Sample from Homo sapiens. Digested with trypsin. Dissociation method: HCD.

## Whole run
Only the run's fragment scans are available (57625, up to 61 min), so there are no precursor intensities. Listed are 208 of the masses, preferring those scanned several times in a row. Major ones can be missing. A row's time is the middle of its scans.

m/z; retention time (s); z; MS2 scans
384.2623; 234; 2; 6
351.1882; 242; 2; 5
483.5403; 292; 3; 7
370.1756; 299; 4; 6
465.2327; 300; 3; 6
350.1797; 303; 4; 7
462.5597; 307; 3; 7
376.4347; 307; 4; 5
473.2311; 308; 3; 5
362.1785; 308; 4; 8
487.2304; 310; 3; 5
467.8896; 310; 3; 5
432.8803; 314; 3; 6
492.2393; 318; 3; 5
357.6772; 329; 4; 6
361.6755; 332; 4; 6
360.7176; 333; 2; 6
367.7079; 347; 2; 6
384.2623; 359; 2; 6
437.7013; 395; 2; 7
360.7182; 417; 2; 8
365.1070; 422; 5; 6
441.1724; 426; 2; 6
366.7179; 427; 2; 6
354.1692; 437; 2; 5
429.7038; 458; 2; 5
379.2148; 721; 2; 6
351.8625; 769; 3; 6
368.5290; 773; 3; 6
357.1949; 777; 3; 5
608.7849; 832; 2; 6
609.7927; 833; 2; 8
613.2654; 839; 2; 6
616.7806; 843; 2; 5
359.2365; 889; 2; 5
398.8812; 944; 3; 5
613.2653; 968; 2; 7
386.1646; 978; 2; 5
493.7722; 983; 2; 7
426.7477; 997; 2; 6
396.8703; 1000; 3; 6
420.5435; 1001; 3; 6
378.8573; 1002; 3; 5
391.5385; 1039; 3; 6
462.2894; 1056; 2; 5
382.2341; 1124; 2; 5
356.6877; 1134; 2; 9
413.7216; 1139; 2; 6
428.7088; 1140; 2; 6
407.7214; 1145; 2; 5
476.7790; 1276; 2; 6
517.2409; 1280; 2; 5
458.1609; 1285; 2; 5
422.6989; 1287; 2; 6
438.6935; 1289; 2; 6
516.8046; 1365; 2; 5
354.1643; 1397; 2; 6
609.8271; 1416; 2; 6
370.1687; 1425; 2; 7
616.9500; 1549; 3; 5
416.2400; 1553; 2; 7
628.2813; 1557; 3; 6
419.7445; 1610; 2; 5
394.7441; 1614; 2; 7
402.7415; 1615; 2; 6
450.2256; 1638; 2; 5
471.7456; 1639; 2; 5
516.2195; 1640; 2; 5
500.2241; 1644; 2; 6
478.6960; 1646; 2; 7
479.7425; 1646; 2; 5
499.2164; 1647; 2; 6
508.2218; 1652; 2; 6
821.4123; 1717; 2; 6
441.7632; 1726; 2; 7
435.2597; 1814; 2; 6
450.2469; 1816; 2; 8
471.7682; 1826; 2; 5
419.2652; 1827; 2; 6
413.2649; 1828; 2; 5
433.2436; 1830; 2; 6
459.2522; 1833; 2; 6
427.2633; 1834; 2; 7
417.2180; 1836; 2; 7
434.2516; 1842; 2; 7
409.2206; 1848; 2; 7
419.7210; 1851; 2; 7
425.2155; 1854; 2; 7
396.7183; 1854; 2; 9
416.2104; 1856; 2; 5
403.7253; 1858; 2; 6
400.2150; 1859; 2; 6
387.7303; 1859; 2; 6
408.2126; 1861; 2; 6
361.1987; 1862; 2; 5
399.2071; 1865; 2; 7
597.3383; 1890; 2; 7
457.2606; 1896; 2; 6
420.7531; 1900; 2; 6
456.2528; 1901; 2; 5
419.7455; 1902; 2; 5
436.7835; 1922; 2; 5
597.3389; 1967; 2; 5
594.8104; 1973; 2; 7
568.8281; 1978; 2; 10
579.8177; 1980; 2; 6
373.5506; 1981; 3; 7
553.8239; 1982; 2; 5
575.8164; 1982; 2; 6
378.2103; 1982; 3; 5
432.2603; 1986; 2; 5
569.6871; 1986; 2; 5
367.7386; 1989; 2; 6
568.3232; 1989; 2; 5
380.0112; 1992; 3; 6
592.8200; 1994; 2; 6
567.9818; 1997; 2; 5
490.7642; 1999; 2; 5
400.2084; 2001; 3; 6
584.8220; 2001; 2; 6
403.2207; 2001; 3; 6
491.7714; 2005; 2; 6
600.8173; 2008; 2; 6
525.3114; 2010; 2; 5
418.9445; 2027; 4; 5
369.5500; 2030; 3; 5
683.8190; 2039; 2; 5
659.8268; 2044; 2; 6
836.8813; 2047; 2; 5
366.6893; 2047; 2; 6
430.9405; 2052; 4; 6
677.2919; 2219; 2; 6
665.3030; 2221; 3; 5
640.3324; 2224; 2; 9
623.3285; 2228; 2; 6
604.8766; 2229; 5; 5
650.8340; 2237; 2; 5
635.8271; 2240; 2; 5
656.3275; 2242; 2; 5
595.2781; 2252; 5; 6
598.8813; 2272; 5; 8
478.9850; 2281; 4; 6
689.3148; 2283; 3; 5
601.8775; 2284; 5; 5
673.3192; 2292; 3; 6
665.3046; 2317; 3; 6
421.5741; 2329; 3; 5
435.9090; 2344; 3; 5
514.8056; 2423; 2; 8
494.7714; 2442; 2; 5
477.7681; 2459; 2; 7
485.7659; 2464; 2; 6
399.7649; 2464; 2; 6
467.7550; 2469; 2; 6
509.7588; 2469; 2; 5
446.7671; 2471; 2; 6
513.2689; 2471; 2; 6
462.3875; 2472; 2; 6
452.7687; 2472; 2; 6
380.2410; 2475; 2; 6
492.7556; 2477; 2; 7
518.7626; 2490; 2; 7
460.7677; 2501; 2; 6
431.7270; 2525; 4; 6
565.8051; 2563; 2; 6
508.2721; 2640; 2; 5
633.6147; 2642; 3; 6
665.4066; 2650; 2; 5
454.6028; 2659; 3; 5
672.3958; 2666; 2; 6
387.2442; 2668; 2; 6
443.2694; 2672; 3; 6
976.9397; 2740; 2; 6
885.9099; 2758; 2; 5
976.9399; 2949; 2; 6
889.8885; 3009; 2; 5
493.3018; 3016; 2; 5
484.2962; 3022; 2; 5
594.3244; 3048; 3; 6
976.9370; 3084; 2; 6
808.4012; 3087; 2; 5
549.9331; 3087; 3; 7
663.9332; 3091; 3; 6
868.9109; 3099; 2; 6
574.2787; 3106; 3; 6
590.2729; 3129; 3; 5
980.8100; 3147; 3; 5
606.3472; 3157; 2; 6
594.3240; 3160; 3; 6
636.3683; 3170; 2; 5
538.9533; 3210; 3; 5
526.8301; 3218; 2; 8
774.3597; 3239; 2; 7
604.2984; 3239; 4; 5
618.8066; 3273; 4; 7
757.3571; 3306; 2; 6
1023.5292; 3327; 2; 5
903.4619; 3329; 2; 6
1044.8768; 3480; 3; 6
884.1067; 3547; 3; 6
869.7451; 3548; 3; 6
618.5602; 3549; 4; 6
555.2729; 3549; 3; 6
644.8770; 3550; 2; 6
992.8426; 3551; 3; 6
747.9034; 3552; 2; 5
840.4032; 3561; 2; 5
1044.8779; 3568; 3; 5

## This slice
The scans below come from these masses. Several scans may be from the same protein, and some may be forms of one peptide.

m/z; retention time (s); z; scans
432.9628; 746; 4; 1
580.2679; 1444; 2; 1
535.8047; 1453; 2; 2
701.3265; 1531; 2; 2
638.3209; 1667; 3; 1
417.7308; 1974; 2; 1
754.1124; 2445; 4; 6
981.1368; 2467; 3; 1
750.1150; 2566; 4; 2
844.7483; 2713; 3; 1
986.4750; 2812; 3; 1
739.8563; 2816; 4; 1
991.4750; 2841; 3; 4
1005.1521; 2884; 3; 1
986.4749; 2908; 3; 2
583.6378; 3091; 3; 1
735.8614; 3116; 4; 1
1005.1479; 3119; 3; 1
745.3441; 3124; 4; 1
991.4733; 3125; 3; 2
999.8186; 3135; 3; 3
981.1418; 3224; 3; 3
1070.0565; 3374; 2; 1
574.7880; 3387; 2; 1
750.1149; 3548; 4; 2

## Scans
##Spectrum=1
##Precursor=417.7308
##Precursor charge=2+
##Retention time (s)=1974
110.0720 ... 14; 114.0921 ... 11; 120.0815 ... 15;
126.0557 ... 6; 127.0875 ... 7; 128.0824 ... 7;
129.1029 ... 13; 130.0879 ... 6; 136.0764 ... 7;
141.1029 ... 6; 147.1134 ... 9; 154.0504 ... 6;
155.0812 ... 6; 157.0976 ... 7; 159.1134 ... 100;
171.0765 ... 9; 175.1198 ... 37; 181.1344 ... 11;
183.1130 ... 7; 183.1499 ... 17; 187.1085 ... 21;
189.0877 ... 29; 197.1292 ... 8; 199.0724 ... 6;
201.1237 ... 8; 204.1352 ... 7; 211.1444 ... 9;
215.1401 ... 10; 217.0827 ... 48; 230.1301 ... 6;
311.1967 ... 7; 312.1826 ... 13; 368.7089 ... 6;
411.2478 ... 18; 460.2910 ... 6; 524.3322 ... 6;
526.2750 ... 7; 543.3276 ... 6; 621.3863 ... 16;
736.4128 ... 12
Suggested sequence: LNM[Oxidation]ATLR
Assignment confidence: fairly high
Identified fragments:
y1: 175.1198
y4: 460.2910
y5-CH4SO: 543.3276

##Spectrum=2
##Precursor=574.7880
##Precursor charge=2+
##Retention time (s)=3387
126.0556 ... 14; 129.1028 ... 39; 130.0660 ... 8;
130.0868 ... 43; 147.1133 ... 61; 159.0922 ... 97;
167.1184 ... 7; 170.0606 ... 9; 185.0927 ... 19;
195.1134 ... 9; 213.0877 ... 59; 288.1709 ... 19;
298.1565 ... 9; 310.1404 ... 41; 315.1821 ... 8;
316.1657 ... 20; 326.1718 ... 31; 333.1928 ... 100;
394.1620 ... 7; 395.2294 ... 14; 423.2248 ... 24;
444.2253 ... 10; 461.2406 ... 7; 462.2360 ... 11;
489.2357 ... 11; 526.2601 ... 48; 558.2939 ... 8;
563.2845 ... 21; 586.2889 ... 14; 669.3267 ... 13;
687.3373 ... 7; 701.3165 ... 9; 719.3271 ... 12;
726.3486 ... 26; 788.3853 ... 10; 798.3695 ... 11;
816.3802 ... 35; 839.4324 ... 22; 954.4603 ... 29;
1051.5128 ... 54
Suggested sequence: PPDIYTEWK
Assignment confidence: high
Identified fragments:
y1-H2O: 129.1028
y1-NH3: 130.0868
y1: 147.1133
W immonium: 159.0922
a2: 167.1184
int(PD-CO): 185.0927
b2: 195.1134
int(PD): 213.0877
b3: 310.1404
y2-H2O: 315.1821
y2-NH3: 316.1657
int(PDI): 326.1718
y2: 333.1928
int(YTE): 394.1620
a4: 395.2294
b4: 423.2248
y3-H2O: 444.2253
y3: 462.2360
int(PDIY): 489.2357
y8²⁺: 526.2601
a5: 558.2939
y4: 563.2845
b5: 586.2889
b6-H2O: 669.3267
b6: 687.3373
int(PDIYTE): 719.3271
y5: 726.3486
a7: 788.3853
b7-H2O: 798.3695
b7: 816.3802
y6: 839.4324
y7: 954.4603
y8: 1051.5128

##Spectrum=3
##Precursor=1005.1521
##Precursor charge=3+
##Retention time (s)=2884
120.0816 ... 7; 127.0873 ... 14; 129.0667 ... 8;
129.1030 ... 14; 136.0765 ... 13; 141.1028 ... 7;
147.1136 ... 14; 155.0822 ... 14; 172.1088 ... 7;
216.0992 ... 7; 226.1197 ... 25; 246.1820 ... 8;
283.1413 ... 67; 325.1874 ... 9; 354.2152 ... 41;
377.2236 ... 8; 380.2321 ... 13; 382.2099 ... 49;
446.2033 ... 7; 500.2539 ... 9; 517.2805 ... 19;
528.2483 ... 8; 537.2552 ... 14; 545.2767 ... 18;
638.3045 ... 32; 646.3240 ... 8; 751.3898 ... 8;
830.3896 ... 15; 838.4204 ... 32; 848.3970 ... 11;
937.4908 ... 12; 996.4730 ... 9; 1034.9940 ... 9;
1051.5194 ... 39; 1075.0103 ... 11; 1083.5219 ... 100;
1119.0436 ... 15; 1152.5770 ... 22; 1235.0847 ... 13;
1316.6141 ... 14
Suggested sequence: GPQVYTMAPPK[Carbamidomethyl]EEM[Oxidation]TQSQVSITC[Carbamidomethyl]MVK
Assignment confidence: low
Alternative assignments: GPQVYTMAPPKE[Carbamidomethyl]EM[Oxidation]TQSQVSITC[Carbamidomethyl]MVK - very low; GPQVYTMAPPKEE[Carbamidomethyl]M[Oxidation]TQSQVSITC[Carbamidomethyl]MVK - very low
Identified fragments for the leading candidate:
a2: 127.0873
y1-H2O: 129.1030
Y immonium: 136.0765
y1: 147.1136
b2: 155.0822
int(QS): 216.0992
int(PQ): 226.1197
y2: 246.1820
b3: 283.1413
int(PQV): 325.1874
a4: 354.2152
y3: 377.2236
int(PPK[Carbamidomethyl]): 380.2321
b4: 382.2099
a5: 517.2805
b5-NH3: 528.2483
y4: 537.2552
b5: 545.2767
y5: 638.3045
b6: 646.3240
y6: 751.3898
b8-H2O: 830.3896
y7: 838.4204
b8: 848.3970
y8: 937.4908
y17²⁺: 1034.9940
y18-CH4SO²⁺: 1051.5194
y18-NH3²⁺: 1075.0103
y18²⁺: 1083.5219
y19²⁺: 1119.0436
y10: 1152.5770
y21²⁺: 1235.0847
y22²⁺: 1316.6141

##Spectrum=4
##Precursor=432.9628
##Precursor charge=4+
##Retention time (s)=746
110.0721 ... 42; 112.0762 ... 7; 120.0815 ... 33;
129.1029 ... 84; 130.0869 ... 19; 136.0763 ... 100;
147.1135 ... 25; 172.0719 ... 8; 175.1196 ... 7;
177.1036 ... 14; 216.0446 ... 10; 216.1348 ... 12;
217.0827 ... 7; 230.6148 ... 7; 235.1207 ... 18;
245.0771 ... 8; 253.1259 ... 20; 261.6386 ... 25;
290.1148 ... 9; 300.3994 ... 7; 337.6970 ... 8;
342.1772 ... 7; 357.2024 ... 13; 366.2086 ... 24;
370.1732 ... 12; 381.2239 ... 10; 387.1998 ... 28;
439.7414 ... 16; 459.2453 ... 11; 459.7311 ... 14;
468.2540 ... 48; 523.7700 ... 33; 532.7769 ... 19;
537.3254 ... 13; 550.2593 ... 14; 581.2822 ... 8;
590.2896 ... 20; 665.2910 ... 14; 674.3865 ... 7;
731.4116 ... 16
Suggested sequence: SKGNYDEGFGHRPHK
Assignment confidence: high
Identified fragments:
H immonium: 110.0721
F immonium: 120.0815
y1-H2O: 129.1029
y1-NH3: 130.0869
Y immonium: 136.0763
y1: 147.1135
int(GN): 172.0719
b2: 216.1348
int(DE-CO): 217.0827
int(PH): 235.1207
int(DE): 245.0771
y5²⁺: 337.6970
y6²⁺: 366.2086
b4-NH3: 370.1732
y3: 381.2239
b4: 387.1998
y7²⁺: 439.7414
y8²⁺: 468.2540
y9-H2O²⁺: 523.7700
y9²⁺: 532.7769
y4: 537.3254
b5: 550.2593
y10-H2O²⁺: 581.2822
y10²⁺: 590.2896
b6: 665.2910
y5: 674.3865
y6: 731.4116

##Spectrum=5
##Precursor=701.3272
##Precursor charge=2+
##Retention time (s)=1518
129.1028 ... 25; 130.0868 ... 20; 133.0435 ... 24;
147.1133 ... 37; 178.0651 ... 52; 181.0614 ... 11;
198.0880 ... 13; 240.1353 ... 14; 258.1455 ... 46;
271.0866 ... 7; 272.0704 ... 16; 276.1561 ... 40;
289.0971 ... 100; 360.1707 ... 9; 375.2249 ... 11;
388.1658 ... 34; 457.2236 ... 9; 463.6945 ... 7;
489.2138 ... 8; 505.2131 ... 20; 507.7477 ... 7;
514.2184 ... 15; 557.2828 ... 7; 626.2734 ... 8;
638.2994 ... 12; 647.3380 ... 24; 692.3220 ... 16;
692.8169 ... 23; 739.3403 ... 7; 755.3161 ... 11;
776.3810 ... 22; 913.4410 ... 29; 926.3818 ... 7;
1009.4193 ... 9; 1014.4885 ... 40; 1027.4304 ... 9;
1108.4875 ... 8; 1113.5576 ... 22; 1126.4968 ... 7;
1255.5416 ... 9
Suggested sequence: C[Carbamidomethyl]QVTHEGNTVEK
Assignment confidence: high
Identified fragments:
y1-H2O: 129.1028
y1-NH3: 130.0868
a1: 133.0435
y1: 147.1133
y2-H2O: 258.1455
b2-H2O: 271.0866
b2-NH3: 272.0704
y2: 276.1561
b2: 289.0971
a3: 360.1707
y3: 375.2249
b3: 388.1658
y8²⁺: 457.2236
b8²⁺: 463.6945
b4: 489.2138
b9-H2O²⁺: 505.2131
y9²⁺: 507.7477
b9²⁺: 514.2184
y10²⁺: 557.2828
b5: 626.2734
y6: 647.3380
precursor-H2O²⁺: 692.3220
precursor-NH3²⁺: 692.8169
b6: 755.3161
y7: 776.3810
y8: 913.4410
b8: 926.3818
b9-H2O: 1009.4193
y9: 1014.4885
b9: 1027.4304
b10-H2O: 1108.4875
y10: 1113.5576
b10: 1126.4968
b11: 1255.5416

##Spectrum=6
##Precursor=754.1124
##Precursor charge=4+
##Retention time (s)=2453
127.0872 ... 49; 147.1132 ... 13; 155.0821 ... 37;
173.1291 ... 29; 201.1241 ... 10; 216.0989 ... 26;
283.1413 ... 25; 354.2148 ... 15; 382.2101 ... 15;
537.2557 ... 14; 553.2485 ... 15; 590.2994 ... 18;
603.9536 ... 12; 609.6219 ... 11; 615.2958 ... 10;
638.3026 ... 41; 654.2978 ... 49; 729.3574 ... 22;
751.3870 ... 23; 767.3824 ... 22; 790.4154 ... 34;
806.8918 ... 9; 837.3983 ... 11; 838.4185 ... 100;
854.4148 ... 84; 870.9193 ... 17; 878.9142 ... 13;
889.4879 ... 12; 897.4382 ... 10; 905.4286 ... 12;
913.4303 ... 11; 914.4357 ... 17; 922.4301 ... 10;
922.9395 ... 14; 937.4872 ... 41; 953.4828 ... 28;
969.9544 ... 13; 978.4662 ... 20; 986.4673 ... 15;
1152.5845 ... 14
Suggested sequence: GPQVYTM[Oxidation]APPK[Carbamidomethyl]EEMTQSQVSITC[Carbamidomethyl]MVK
Assignment confidence: very low
Alternative assignments: GPQVYTM[Oxidation]APPKEEM[Carbamidomethyl]TQSQVSITC[Carbamidomethyl]MVK - very low
Identified fragments for the leading candidate:
a2: 127.0872
y1: 147.1132
b2: 155.0821
int(SI-CO): 173.1291
int(SI): 201.1241
int(QS): 216.0989
b3: 283.1413
a4: 354.2148
b4: 382.2101
y4: 537.2557
y5: 638.3026
b7-CH4SO: 729.3574
y6: 751.3870
y7: 838.4185
b16-H2O²⁺: 922.4301
b16-H2O²⁺ iso1: 922.9395
y8: 937.4872
y16-NH3²⁺: 969.9544
y16²⁺: 978.4662
y10: 1152.5845

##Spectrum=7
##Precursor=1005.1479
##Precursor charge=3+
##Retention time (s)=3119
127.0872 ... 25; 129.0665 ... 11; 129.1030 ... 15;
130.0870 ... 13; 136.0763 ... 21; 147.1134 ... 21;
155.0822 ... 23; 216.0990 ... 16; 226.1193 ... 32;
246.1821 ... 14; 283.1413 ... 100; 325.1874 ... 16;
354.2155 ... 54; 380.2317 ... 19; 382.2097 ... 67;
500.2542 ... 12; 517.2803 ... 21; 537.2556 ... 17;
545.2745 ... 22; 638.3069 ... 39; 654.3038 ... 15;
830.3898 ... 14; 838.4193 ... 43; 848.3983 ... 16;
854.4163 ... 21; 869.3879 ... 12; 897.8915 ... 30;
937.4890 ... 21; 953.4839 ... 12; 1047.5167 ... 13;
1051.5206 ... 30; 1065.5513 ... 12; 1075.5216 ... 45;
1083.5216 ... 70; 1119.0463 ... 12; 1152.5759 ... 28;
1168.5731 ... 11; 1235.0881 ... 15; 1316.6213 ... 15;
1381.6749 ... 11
Suggested sequence: GPQVYTMAPPK[Carbamidomethyl]EEM[Oxidation]TQSQVSITC[Carbamidomethyl]MVK
Assignment confidence: low
Alternative assignments: GPQVYTMAP[Oxidation]PK[Carbamidomethyl]EEMTQSQVSITC[Carbamidomethyl]MVK - very low; GPQVYTMAPP[Oxidation]K[Carbamidomethyl]EEMTQSQVSITC[Carbamidomethyl]MVK - very low
Identified fragments for the leading candidate:
a2: 127.0872
y1-H2O: 129.1030
y1-NH3: 130.0870
Y immonium: 136.0763
y1: 147.1134
b2: 155.0822
int(QS): 216.0990
int(PQ): 226.1193
y2: 246.1821
b3: 283.1413
int(PQV): 325.1874
a4: 354.2155
int(PPK[Carbamidomethyl]): 380.2317
b4: 382.2097
a5: 517.2803
y4: 537.2556
b5: 545.2745
y5: 638.3069
b8-H2O: 830.3898
y7: 838.4193
b8: 848.3983
y8: 937.4890
y18-CH4SO²⁺: 1051.5206
y9: 1065.5513
y18²⁺: 1083.5216
y19²⁺: 1119.0463
y10: 1152.5759
y21²⁺: 1235.0881
y22²⁺: 1316.6213
y12: 1381.6749

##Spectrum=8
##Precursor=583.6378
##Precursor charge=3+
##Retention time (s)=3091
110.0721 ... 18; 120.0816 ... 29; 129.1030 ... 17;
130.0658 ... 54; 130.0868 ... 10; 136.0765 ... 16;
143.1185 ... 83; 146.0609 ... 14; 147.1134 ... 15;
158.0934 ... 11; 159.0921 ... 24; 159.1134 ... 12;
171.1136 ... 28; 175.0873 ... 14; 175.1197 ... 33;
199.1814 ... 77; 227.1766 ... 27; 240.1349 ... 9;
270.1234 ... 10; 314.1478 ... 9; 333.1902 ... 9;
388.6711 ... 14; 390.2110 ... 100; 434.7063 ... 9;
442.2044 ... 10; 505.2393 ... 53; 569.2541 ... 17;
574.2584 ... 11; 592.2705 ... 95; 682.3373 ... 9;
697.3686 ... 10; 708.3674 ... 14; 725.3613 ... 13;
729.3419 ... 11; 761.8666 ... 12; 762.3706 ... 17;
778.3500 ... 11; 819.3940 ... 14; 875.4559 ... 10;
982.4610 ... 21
Suggested sequence: not identified

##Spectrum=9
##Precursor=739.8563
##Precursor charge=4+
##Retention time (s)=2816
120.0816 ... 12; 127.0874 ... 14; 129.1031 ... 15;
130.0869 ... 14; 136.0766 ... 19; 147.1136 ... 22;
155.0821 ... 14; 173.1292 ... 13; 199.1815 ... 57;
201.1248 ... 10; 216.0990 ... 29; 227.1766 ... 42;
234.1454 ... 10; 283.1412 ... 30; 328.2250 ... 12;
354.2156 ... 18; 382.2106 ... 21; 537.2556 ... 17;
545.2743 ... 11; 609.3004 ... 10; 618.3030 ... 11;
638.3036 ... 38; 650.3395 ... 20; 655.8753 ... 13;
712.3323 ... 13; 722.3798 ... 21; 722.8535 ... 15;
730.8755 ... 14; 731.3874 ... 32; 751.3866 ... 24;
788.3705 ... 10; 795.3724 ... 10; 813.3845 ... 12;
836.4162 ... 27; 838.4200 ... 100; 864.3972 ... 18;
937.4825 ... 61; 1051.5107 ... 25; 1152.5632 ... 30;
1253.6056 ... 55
Suggested sequence: GPQVYTM[Oxidation]APPKEEMTQSQVSITC[Carbamidomethyl]MVK
Assignment confidence: fairly high
Identified fragments:
a2: 127.0874
y1-H2O: 129.1031
y1-NH3: 130.0869
Y immonium: 136.0766
y1: 147.1136
b2: 155.0821
int(SI-CO): 173.1292
int(SI): 201.1248
int(QS): 216.0990
b3: 283.1412
a4: 354.2156
b4: 382.2106
y4: 537.2556
b5: 545.2743
y5: 638.3036
int(PPKEEM): 712.3323
y6: 751.3866
b14²⁺: 788.3705
y7: 838.4200
b8: 864.3972
y8: 937.4825

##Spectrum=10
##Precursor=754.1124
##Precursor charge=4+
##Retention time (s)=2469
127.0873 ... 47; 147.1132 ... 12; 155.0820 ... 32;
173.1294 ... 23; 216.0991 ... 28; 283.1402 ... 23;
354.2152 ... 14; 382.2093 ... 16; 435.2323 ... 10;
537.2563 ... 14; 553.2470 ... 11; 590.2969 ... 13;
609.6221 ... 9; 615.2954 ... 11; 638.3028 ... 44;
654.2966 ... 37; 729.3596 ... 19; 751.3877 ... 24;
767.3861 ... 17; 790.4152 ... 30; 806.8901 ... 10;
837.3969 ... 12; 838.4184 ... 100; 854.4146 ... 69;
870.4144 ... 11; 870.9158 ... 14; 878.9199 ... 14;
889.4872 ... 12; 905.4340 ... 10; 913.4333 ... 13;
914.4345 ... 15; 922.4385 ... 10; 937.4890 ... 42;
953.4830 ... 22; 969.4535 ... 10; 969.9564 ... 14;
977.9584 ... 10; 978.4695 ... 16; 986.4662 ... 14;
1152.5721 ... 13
Suggested sequence: GPQVYTM[Oxidation]APPK[Carbamidomethyl]EEMTQSQVSITC[Carbamidomethyl]MVK
Assignment confidence: very low
Alternative assignments: GPQVYTM[Oxidation]APPKEEM[Carbamidomethyl]TQSQVSITC[Carbamidomethyl]MVK - very low
Identified fragments for the leading candidate:
a2: 127.0873
y1: 147.1132
b2: 155.0820
int(QS): 216.0991
b3: 283.1402
a4: 354.2152
b4: 382.2093
y4: 537.2563
y5: 638.3028
b7-CH4SO: 729.3596
y6: 751.3877
y7: 838.4184
y8: 937.4890
y16-NH3²⁺: 969.9564
y16²⁺: 978.4695
y10: 1152.5721

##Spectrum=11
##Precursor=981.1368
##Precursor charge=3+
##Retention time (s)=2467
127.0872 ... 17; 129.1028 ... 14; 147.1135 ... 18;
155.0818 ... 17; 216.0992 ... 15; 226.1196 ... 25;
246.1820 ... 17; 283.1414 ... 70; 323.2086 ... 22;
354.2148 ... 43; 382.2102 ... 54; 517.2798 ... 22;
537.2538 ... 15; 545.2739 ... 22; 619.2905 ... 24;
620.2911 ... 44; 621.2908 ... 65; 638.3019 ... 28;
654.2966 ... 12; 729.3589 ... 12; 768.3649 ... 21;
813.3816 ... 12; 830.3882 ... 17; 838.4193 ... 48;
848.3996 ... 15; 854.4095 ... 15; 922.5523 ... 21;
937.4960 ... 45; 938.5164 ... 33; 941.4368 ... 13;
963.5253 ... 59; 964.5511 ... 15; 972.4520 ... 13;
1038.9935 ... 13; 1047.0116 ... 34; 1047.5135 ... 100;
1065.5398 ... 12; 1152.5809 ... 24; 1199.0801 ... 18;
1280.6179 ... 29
Relative to scan 9, the neutral mass is about 15.01 Da lighter. Shared peaks include scan 9's b3, b4, b5, y1, y4, y5, y7 and y8.
Suggested sequence: GPQVYTMAPPKEEMTQ[Deamidated]SQVSITC[Carbamidomethyl]MVK
Assignment confidence: medium
Alternative assignments: GPQVYTMAPPKEEMTQSQVSITC[Carbamidomethyl]MVK at M+1 - very low
Identified fragments for the leading candidate:
a2: 127.0872
y1-H2O: 129.1028
y1: 147.1135
b2: 155.0818
int(SQ): 216.0992
int(PQ): 226.1196
y2: 246.1820
b3: 283.1414
int(PPK): 323.2086
a4: 354.2148
b4: 382.2102
a5: 517.2798
y4: 537.2538
b5: 545.2739
y5-H2O: 620.2911
y5: 638.3019
b8-H2O: 830.3882
y7: 838.4193
b8: 848.3996
y8: 937.4960
y16-H2O²⁺: 941.4368
y18-NH3²⁺: 1038.9935
y18²⁺: 1047.5135
y9: 1065.5398
y10: 1152.5809

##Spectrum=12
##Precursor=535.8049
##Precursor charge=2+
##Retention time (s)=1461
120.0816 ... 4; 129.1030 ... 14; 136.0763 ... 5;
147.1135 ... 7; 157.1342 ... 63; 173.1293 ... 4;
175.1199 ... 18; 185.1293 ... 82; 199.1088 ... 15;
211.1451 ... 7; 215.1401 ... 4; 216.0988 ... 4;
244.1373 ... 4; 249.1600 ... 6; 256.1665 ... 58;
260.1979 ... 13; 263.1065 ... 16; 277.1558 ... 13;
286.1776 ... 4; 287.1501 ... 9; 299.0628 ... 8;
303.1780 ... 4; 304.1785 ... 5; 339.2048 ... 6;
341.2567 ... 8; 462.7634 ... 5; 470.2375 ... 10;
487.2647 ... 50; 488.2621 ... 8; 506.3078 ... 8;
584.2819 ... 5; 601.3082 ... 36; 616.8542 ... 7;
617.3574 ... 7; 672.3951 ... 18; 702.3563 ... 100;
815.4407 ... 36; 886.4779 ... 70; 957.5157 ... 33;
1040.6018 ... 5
Suggested sequence: IAAITNPSQR
Assignment confidence: high
Identified fragments:
a2: 157.1342
y1: 175.1199
b2: 185.1293
int(IT): 215.1401
int(TN): 216.0988
b3: 256.1665
int(AIT): 286.1776
y2: 303.1780
y4-NH3: 470.2375
y4: 487.2647
y5-NH3: 584.2819
y5: 601.3082
y6: 702.3563
y7: 815.4407
y8: 886.4779
y9: 957.5157

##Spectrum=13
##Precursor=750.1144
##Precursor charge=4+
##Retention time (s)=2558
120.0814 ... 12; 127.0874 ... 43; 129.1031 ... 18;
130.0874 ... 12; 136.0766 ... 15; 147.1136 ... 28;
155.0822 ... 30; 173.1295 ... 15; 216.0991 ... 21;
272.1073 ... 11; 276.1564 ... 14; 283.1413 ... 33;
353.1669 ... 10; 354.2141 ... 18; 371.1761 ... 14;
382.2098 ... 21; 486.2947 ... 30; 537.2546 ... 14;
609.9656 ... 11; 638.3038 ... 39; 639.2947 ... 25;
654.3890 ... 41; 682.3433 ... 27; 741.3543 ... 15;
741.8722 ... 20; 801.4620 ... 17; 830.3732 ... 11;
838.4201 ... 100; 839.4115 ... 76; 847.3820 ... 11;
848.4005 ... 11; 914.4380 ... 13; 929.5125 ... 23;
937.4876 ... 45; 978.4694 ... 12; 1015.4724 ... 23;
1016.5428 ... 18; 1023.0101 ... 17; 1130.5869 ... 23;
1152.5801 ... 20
Suggested sequence: unidentified

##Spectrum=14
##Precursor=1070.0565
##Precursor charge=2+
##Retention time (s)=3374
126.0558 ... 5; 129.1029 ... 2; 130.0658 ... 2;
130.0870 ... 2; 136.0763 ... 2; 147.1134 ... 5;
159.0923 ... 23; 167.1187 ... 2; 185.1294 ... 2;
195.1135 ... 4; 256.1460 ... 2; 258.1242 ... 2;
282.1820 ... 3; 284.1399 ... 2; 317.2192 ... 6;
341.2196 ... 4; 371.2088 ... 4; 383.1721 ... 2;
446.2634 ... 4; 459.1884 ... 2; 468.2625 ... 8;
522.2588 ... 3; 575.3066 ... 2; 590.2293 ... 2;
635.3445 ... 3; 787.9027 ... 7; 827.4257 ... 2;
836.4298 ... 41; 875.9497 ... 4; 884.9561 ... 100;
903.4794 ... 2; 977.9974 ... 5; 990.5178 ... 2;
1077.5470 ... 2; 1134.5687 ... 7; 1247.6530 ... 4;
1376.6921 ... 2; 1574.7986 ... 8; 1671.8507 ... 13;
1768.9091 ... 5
Suggested sequence: IAWPPPTELGSSGSALEEGIK
Assignment confidence: high
Identified fragments:
y1-H2O: 129.1029
y1-NH3: 130.0870
y1: 147.1134
W immonium: 159.0923
b2-H2O: 167.1187
b2: 185.1294
int(PP): 195.1135
int(WP-CO): 256.1460
int(AW): 258.1242
int(WP): 284.1399
y3: 317.2192
b3: 371.2088
y4: 446.2634
b4: 468.2625
int(PPPTE): 522.2588
y5: 575.3066
int(PPPTEL): 635.3445
y16²⁺: 787.9027
y17-H2O²⁺: 827.4257
y17²⁺: 836.4298
y18-H2O²⁺: 875.9497
y18²⁺: 884.9561
y9: 903.4794
y19²⁺: 977.9974
y10: 990.5178
y11: 1077.5470
y12: 1134.5687
y13: 1247.6530
y14: 1376.6921
y16: 1574.7986
y17: 1671.8507
y18: 1768.9091

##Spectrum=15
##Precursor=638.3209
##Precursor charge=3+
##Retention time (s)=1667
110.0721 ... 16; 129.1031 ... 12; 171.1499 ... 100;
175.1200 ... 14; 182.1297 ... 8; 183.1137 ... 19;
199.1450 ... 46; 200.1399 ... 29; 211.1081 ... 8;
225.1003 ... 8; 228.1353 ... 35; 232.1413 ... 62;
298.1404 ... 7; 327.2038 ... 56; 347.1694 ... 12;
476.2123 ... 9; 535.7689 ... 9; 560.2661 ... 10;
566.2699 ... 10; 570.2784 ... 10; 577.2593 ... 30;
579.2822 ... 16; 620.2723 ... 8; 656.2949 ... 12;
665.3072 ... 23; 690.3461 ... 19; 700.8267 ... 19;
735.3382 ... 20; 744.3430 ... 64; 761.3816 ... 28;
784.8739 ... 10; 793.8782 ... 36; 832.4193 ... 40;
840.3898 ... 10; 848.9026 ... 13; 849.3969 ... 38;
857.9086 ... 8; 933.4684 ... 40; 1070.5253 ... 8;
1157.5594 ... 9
Suggested sequence: no confident match

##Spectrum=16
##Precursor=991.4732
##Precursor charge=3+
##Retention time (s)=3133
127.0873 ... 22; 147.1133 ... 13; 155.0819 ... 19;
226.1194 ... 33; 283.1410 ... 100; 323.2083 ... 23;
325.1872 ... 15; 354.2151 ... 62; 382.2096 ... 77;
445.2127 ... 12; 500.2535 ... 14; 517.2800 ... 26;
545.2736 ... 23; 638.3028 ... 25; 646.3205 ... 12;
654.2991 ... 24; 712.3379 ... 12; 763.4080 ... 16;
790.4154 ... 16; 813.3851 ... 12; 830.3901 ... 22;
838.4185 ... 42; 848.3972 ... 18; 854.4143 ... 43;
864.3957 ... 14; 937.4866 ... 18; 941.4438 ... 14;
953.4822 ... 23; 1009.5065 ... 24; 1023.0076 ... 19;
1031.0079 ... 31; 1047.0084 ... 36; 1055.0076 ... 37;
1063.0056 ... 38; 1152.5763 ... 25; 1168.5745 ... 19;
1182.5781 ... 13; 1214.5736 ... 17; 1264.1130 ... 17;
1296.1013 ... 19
Relative to scan 9, this peptide measures about 16.00 Da heavier. Shared peaks include scan 9's b2, b3, b4, b5 and y1. Moved by the same mass: scan 9's y5 to 654.2991, y7 to 854.4143, y8 to 953.4822.
Suggested sequence: GPQVYTMAPPKEEM[Oxidation]TQSQVSITC[Carbamidomethyl]M[Oxidation]VK
Assignment confidence: medium
Alternative assignments: GPQVYTM[Oxidation]APPKEEM[Oxidation]TQSQVSITC[Carbamidomethyl]MVK - very low; GPQVYTM[Oxidation]APPKEEMTQSQVSITC[Carbamidomethyl]M[Oxidation]VK - very low
Identified fragments for the leading candidate:
a2: 127.0873
y1: 147.1133
b2: 155.0819
int(PQ): 226.1194
b3: 283.1410
int(PPK): 323.2083
int(PQV): 325.1872
a4: 354.2151
b4: 382.2096
a5: 517.2800
b5: 545.2736
b6: 646.3205
y5: 654.2991
y7-CH4SO: 790.4154
b8-H2O: 830.3901
b8: 848.3972
y7: 854.4143
y8: 953.4822
y18-CH4SO²⁺: 1031.0079
y18²⁺: 1063.0056
y10: 1168.5745
y21²⁺: 1214.5736
y22²⁺: 1296.1013

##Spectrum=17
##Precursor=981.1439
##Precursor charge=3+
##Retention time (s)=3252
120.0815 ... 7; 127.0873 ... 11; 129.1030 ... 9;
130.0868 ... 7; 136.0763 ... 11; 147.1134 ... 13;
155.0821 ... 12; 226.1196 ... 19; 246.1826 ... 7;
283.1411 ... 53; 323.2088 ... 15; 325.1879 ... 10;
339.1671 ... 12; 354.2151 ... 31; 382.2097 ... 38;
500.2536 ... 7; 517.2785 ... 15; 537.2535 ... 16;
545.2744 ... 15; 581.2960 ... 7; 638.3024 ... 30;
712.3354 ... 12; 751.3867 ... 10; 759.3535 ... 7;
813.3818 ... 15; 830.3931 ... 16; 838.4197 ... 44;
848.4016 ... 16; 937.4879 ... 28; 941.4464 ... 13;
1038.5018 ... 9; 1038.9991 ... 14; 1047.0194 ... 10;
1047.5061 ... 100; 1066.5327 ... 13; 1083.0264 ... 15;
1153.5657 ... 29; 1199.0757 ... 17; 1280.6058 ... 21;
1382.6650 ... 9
Relative to scan 9, the neutral mass is about 14.99 Da lighter. Recurring here: that scan's b4, b5, y1, y4, y5, y6, y7 and y8.
Suggested sequence: GPQVYTMAPPKEEMTQSQ[Deamidated]VSITC[Carbamidomethyl]MVK
Assignment confidence: fairly high
Identified fragments:
a2: 127.0873
y1-H2O: 129.1030
y1-NH3: 130.0868
Y immonium: 136.0763
y1: 147.1134
b2: 155.0821
int(PQ): 226.1196
y2: 246.1826
b3: 283.1411
int(PPK): 323.2088
int(PQV): 325.1879
a4: 354.2151
b4: 382.2097
a5: 517.2785
y4: 537.2535
b5: 545.2744
int(PPKEE): 581.2960
y5: 638.3024
int(PPKEEM): 712.3354
y6: 751.3867
b7-H2O: 759.3535
b8-H2O: 830.3931
y7: 838.4197
b8: 848.4016
y8: 937.4879
y16-H2O²⁺: 941.4464
y18-H2O²⁺: 1038.5018
y18-NH3²⁺: 1038.9991
y18²⁺: 1047.5061
y9: 1066.5327
y19²⁺: 1083.0264
y10: 1153.5657
y21²⁺: 1199.0757
y22²⁺: 1280.6058
y12: 1382.6650

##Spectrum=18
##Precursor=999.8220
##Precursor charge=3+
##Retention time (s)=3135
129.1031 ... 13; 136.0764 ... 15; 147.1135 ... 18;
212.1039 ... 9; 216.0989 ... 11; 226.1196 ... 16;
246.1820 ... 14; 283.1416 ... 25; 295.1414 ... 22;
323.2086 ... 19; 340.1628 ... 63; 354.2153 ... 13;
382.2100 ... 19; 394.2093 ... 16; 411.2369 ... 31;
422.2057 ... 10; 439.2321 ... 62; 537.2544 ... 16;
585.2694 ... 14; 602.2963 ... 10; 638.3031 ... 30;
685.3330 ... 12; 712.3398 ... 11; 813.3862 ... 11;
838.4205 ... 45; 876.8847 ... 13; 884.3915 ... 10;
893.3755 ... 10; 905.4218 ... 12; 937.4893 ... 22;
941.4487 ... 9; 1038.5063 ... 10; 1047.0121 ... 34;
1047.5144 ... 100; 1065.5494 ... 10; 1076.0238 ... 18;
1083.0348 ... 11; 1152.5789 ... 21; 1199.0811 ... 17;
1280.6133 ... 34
Compared with scan 9, the neutral mass is about 41.05 Da heavier. The peaks in common include scan 9's y1, y4, y5, y7 and y8.
Suggested sequence: [Carbamidomethyl]-GPQVYTMAPPKEEMTQSQVSITC[Carbamidomethyl]MVK
Assignment confidence: medium
Identified fragments:
y1-H2O: 129.1031
Y immonium: 136.0764
y1: 147.1135
b2: 212.1039
int(QS): 216.0989
int(PQ): 226.1196
y2: 246.1820
int(PPK): 323.2086
b3: 340.1628
a4: 411.2369
b4-NH3: 422.2057
b4: 439.2321
y4: 537.2544
b5-NH3: 585.2694
b5: 602.2963
y5: 638.3031
b6-H2O: 685.3330
int(PPKEEM): 712.3398
y7: 838.4205
b8: 905.4218
y8: 937.4893
y16-NH3²⁺: 941.4487
y18-NH3²⁺: 1038.5063
y18²⁺: 1047.0121
y9: 1065.5494
y10: 1152.5789

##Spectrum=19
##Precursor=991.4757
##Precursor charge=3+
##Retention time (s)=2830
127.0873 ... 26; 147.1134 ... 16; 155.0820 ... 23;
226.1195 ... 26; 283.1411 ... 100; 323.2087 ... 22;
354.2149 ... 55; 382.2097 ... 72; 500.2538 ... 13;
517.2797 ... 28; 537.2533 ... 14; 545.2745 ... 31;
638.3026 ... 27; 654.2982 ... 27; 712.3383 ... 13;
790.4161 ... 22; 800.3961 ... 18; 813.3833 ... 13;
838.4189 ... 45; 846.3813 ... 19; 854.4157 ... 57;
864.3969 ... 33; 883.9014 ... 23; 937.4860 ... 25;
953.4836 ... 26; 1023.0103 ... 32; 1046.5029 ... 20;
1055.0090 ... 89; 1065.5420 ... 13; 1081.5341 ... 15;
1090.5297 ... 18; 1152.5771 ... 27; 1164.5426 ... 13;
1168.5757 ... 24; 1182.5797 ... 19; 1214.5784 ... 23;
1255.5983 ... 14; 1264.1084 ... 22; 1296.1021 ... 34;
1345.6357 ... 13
Against scan 9, the neutral mass is about 16.01 Da heavier. The peaks in common include scan 9's b4, b5, b8, y1, y4, y5, y7 and y8.
Suggested sequence: GPQVYTM[Oxidation]APPKEEM[Oxidation]TQSQVSITC[Carbamidomethyl]MVK
Assignment confidence: high
Identified fragments:
a2: 127.0873
y1: 147.1134
b2: 155.0820
int(PQ): 226.1195
b3: 283.1411
int(PPK): 323.2087
a4: 354.2149
b4: 382.2097
a5: 517.2797
y4: 537.2533
b5: 545.2745
y5: 638.3026
b8-CH4SO: 800.3961
y7: 838.4189
b8-H2O: 846.3813
b8: 864.3969
y8: 937.4860
y18-CH4SO²⁺: 1023.0103
y18-NH3²⁺: 1046.5029
y18²⁺: 1055.0090
y9: 1065.5420
y19²⁺: 1090.5297
y10: 1152.5771
b11-H2O: 1168.5757
y21²⁺: 1214.5784
y22-CH4SO²⁺: 1264.1084
y22²⁺: 1296.1021
y23²⁺: 1345.6357

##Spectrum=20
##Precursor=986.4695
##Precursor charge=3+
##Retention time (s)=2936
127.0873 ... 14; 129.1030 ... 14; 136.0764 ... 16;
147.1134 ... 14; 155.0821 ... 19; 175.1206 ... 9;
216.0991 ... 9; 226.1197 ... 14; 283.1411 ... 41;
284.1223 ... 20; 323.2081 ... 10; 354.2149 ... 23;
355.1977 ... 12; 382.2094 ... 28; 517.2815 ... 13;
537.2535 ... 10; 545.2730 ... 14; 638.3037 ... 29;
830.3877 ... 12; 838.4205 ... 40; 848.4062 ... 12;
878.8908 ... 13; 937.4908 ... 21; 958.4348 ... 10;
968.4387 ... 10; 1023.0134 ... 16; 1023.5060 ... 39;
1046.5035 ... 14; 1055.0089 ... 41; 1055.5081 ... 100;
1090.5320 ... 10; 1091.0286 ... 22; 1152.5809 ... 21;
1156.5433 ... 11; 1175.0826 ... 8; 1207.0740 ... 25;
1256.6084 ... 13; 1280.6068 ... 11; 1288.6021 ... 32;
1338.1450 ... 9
Compared with scan 9, the neutral mass is about 0.99 Da heavier. The peaks in common include that scan's b3, b4, b5, y1, y4, y5, y7 and y8.
Suggested sequence: GPQVYTMAPPKEEM[Oxidation]TQ[Deamidated]SQVSITC[Carbamidomethyl]MVK
Assignment confidence: fairly high
Identified fragments:
a2: 127.0873
y1-H2O: 129.1030
Y immonium: 136.0764
y1: 147.1134
b2: 155.0821
int(SQ): 216.0991
int(PQ): 226.1197
b3: 283.1411
int(PPK): 323.2081
a4: 354.2149
int(PKE): 355.1977
b4: 382.2094
a5: 517.2815
y4: 537.2535
b5: 545.2730
y5: 638.3037
b8-H2O: 830.3877
y7: 838.4205
b8: 848.4062
y8: 937.4908
y16²⁺: 958.4348
y18-CH4SO²⁺: 1023.5060
y18-H2O²⁺: 1046.5035
y18²⁺: 1055.5081
y19²⁺: 1091.0286
y10: 1152.5809
y20²⁺: 1156.5433
y21²⁺: 1207.0740
y22²⁺: 1288.6021
y23²⁺: 1338.1450

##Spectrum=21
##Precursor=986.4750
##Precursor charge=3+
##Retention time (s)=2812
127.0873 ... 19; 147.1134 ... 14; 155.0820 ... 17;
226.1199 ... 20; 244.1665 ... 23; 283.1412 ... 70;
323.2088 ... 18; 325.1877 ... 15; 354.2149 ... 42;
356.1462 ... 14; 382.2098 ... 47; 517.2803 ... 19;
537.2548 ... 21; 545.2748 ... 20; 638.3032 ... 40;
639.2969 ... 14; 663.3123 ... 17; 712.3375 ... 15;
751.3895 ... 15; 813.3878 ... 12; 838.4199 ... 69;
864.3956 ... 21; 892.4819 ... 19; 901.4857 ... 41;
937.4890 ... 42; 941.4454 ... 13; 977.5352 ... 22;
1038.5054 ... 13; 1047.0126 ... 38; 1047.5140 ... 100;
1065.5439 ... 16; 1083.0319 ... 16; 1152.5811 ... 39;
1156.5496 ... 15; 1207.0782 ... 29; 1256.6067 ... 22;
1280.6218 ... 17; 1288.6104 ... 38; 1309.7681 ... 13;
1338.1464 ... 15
Suggested sequence: GPQVYTM[Oxidation]APPKEEMTQSQVSITC[Carbamidomethyl]MVK at M+1
Assignment confidence: low
Alternative assignments: GPQVYTM[Oxidation]APPKEEMTQ[Deamidated]SQVSITC[Carbamidomethyl]MVK - very low
Identified fragments for the leading candidate:
a2: 127.0873
y1: 147.1134
b2: 155.0820
int(PQ): 226.1199
b3: 283.1412
int(PPK): 323.2088
int(PQV): 325.1877
a4: 354.2149
b4: 382.2098
a5: 517.2803
y4: 537.2548
b5: 545.2748
y5: 638.3032
int(PPKEEM): 712.3375
y6: 751.3895
y7: 838.4199
b8: 864.3956
y8: 937.4890
y16-NH3²⁺: 941.4454
y18-NH3²⁺: 1038.5054
y18²⁺: 1047.0126
y18²⁺ iso1: 1047.5140
y9: 1065.5439
y10: 1152.5811

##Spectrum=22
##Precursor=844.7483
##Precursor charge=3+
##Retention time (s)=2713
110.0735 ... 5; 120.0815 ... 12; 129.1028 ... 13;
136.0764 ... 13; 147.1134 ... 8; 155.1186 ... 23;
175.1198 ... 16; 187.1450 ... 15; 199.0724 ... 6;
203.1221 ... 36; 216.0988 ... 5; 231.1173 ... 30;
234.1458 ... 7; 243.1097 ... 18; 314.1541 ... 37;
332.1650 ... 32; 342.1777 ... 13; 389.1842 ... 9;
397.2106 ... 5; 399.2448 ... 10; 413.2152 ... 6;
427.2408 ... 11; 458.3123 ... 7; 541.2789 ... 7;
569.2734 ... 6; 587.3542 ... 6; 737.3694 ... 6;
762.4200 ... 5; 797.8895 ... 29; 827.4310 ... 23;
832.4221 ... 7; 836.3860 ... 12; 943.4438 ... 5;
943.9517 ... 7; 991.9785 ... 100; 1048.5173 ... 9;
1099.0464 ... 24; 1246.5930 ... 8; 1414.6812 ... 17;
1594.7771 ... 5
Suggested sequence: VMTIPYQPM[Carbamidomethyl]PASSPVIC[Carbamidomethyl]AGGQDR
Assignment confidence: very low
Identified fragments:
Y immonium: 136.0764
y1: 175.1198
a2: 203.1221
b2: 231.1173
int(GGQ): 243.1097
b3-H2O: 314.1541
b3: 332.1650
int(PYQ): 389.1842
b4-H2O: 427.2408
int(PVIC[Carbamidomethyl]A): 541.2789
y12: 1246.5930
y14: 1414.6812

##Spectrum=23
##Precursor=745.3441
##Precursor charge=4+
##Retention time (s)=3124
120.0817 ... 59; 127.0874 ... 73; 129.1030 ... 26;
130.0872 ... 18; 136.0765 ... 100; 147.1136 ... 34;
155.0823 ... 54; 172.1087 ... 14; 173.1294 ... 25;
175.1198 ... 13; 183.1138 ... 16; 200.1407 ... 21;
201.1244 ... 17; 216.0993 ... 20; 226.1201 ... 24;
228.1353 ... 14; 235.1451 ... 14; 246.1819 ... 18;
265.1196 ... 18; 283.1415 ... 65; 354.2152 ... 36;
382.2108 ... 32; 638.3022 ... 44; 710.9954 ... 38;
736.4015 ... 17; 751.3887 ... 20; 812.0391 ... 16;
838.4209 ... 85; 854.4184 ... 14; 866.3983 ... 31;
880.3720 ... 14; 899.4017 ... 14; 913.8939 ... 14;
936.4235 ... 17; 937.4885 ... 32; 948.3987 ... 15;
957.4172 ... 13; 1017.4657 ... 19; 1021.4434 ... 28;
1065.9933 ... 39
Relative to scan 19, this peptide measures about 5.94 Da heavier. The peaks in common include scan 19's b2, b3, b4, y1, y5, y7 and y8.
Suggested sequence: GPQVYTMAPPKEEMTQSQVSITC[Carbamidomethyl]MVK with a calcium ion in place of two protons (+37.947 Da); the site is not settled
Assignment confidence: fairly high
Identified fragments:
a2: 127.0874
y1-H2O: 129.1030
y1-NH3: 130.0872
Y immonium: 136.0765
y1: 147.1136
b2: 155.0823
int(SI-CO): 173.1294
int(SI-H2O): 183.1138
int(QV-CO): 200.1407
int(SI): 201.1244
int(QS): 216.0993
int(PQ): 226.1201
int(QV): 228.1353
y2: 246.1819
int(YT): 265.1196
b3: 283.1415
a4: 354.2152
b4: 382.2108
y5: 638.3022
y18³⁺: 710.9954
y6: 751.3887
y21³⁺: 812.0391
y7: 838.4209
y22³⁺: 866.3983
y23³⁺: 899.4017
b16²⁺: 913.8939
y8: 937.4885
b17-H2O²⁺: 948.3987
b17²⁺: 957.4172
y17²⁺: 1017.4657
b18²⁺: 1021.4434
y18²⁺: 1065.9933

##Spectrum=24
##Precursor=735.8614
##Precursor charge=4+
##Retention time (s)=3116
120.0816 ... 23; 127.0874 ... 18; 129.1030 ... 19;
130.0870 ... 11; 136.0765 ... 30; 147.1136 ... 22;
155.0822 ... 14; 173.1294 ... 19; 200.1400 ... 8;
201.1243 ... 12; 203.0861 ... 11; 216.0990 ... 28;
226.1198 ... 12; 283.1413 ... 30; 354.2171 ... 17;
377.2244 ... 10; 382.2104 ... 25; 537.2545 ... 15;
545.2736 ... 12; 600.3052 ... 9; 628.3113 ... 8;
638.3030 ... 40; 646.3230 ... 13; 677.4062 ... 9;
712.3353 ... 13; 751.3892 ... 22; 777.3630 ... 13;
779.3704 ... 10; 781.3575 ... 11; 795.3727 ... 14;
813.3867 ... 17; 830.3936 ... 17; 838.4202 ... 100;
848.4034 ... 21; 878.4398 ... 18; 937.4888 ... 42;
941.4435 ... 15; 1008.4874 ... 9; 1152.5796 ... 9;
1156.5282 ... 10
Relative to scan 17, this peptide measures about 0.99 Da lighter. The peaks in common include that scan's b5, b8, y1, y4, y5, y6, y7 and y8. Shifted by that mass: that scan's y10 to 1152.5796.
Suggested sequence: GPQVYTMAPPKEEMTQSQVSITC[Carbamidomethyl]MVK
Assignment confidence: high
Identified fragments:
a2: 127.0874
y1-H2O: 129.1030
y1-NH3: 130.0870
Y immonium: 136.0765
y1: 147.1136
b2: 155.0822
int(SI-CO): 173.1294
int(SI): 201.1243
int(MA): 203.0861
int(QS): 216.0990
int(PQ): 226.1198
b3: 283.1413
a4: 354.2171
y3: 377.2244
b4: 382.2104
y4: 537.2545
b5: 545.2736
b6-H2O: 628.3113
y5: 638.3030
b6: 646.3230
int(PPKEEM): 712.3353
y6: 751.3892
b7: 777.3630
b8-H2O: 830.3936
y7: 838.4202
b8: 848.4034
y8: 937.4888
y16-NH3²⁺: 941.4435
y10: 1152.5796

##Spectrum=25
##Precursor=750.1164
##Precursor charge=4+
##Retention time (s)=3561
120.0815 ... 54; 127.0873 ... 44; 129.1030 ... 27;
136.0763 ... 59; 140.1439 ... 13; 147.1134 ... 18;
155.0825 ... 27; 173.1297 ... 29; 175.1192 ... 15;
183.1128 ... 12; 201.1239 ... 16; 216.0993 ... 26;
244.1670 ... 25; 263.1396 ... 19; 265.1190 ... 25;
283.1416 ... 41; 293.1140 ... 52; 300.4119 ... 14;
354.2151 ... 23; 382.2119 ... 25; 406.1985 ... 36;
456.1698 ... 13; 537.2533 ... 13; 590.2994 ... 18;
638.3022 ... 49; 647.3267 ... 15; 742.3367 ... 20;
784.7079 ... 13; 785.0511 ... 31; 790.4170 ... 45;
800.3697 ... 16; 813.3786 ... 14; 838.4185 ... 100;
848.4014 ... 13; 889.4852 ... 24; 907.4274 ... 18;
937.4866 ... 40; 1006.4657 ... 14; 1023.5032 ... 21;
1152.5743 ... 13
Suggested sequence: GPQVYTMAPPK[Carbamidomethyl]EEMTQSQVSITC[Carbamidomethyl]MVK
Assignment confidence: very low
Alternative assignments: GPQVYTMAPPKEEM[Carbamidomethyl]TQSQVSITC[Carbamidomethyl]MVK - very low
Identified fragments for the leading candidate:
a2: 127.0873
y1-H2O: 129.1030
Y immonium: 136.0763
y1: 147.1134
b2: 155.0825
int(SI-CO): 173.1297
int(SI-H2O): 183.1128
int(SI): 201.1239
int(QS): 216.0993
int(VY): 263.1396
int(YT): 265.1190
b3: 283.1416
a4: 354.2151
b4: 382.2119
y4: 537.2533
y5: 638.3022
y20³⁺: 784.7079
b14-NH3²⁺: 800.3697
y7: 838.4185
b8: 848.4014
y8: 937.4866
y10: 1152.5743

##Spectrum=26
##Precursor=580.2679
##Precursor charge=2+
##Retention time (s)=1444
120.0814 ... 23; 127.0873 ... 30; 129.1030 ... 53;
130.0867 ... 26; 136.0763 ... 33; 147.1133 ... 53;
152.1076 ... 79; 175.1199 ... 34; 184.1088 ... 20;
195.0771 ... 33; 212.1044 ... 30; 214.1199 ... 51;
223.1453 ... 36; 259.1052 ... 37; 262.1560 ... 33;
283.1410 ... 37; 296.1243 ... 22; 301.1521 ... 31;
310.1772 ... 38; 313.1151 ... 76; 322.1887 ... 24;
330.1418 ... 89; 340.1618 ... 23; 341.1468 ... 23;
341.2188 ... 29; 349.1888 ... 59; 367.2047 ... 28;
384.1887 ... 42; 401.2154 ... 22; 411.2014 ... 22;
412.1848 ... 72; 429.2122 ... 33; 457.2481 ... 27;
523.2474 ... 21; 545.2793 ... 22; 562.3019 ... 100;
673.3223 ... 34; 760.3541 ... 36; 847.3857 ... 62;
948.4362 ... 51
Suggested sequence: NPTSSSEFYK
Assignment confidence: high
Identified fragments:
F immonium: 120.0814
y1-H2O: 129.1030
y1-NH3: 130.0867
Y immonium: 136.0763
y1: 147.1133
a2: 184.1088
b2-NH3: 195.0771
b2: 212.1044
b3-NH3: 296.1243
y2: 310.1772
y3: 457.2481
y9²⁺: 523.2474
y5: 673.3223
y6: 760.3541
y7: 847.3857
y8: 948.4362

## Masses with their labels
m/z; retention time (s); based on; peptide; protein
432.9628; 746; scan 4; SKGNYDEGFGHRPHK; LIMA1
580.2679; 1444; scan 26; NPTSSSEFYK; AMOT
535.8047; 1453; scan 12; IAAITNPSQR; MYO1D
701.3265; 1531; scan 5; C[Carbamidomethyl]QVTHEGNTVEK; -
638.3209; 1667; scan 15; not assigned; -
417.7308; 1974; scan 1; LNM[Oxidation]ATLR; DHX9
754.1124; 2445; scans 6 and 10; GPQVYTM[Oxidation]APPK[Carbamidomethyl]EEMTQSQVSITC[Carbamidomethyl]MVK (only a guess); -
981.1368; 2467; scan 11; GPQVYTMAPPKEEMTQ[Deamidated]SQVSITC[Carbamidomethyl]MVK (uncertain); -
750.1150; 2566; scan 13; not assigned; -
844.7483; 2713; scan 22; VMTIPYQPM[Carbamidomethyl]PASSPVIC[Carbamidomethyl]AGGQDR (only a guess); PCBP1, if the peptide is right
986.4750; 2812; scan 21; GPQVYTM[Oxidation]APPKEEMTQSQVSITC[Carbamidomethyl]MVK at M+1 (only a guess); -
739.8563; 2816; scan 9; GPQVYTM[Oxidation]APPKEEMTQSQVSITC[Carbamidomethyl]MVK; -
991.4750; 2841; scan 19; GPQVYTM[Oxidation]APPKEEM[Oxidation]TQSQVSITC[Carbamidomethyl]MVK; -
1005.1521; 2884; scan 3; GPQVYTMAPPK[Carbamidomethyl]EEM[Oxidation]TQSQVSITC[Carbamidomethyl]MVK (only a guess); -
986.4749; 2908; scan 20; GPQVYTMAPPKEEM[Oxidation]TQ[Deamidated]SQVSITC[Carbamidomethyl]MVK; -
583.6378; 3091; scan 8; not assigned; -
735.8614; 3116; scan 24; GPQVYTMAPPKEEMTQSQVSITC[Carbamidomethyl]MVK; -
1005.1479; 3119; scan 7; GPQVYTMAPPK[Carbamidomethyl]EEM[Oxidation]TQSQVSITC[Carbamidomethyl]MVK (uncertain); -
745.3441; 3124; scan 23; GPQVYTMAPPKEEMTQSQVSITC[Carbamidomethyl]MVK with a calcium ion in place of two protons (+37.947 Da) (unlocalised); -
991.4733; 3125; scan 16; GPQVYTMAPPKEEM[Oxidation]TQSQVSITC[Carbamidomethyl]M[Oxidation]VK (site uncertain); -
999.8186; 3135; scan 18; [Carbamidomethyl]-GPQVYTMAPPKEEMTQSQVSITC[Carbamidomethyl]MVK (uncertain); -
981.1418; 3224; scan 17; GPQVYTMAPPKEEMTQSQ[Deamidated]VSITC[Carbamidomethyl]MVK; -
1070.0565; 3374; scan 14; IAWPPPTELGSSGSALEEGIK; LIMA1
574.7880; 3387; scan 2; PPDIYTEWK; -
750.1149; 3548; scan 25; GPQVYTMAPPK[Carbamidomethyl]EEMTQSQVSITC[Carbamidomethyl]MVK (only a guess); -

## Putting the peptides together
- Scans 4 and 14: 2 peptides of LIM domain and actin-binding protein 1 (LIMA1, Q9UHB6). These scans cover residues 448-462 and 530-550 of its 759 residues.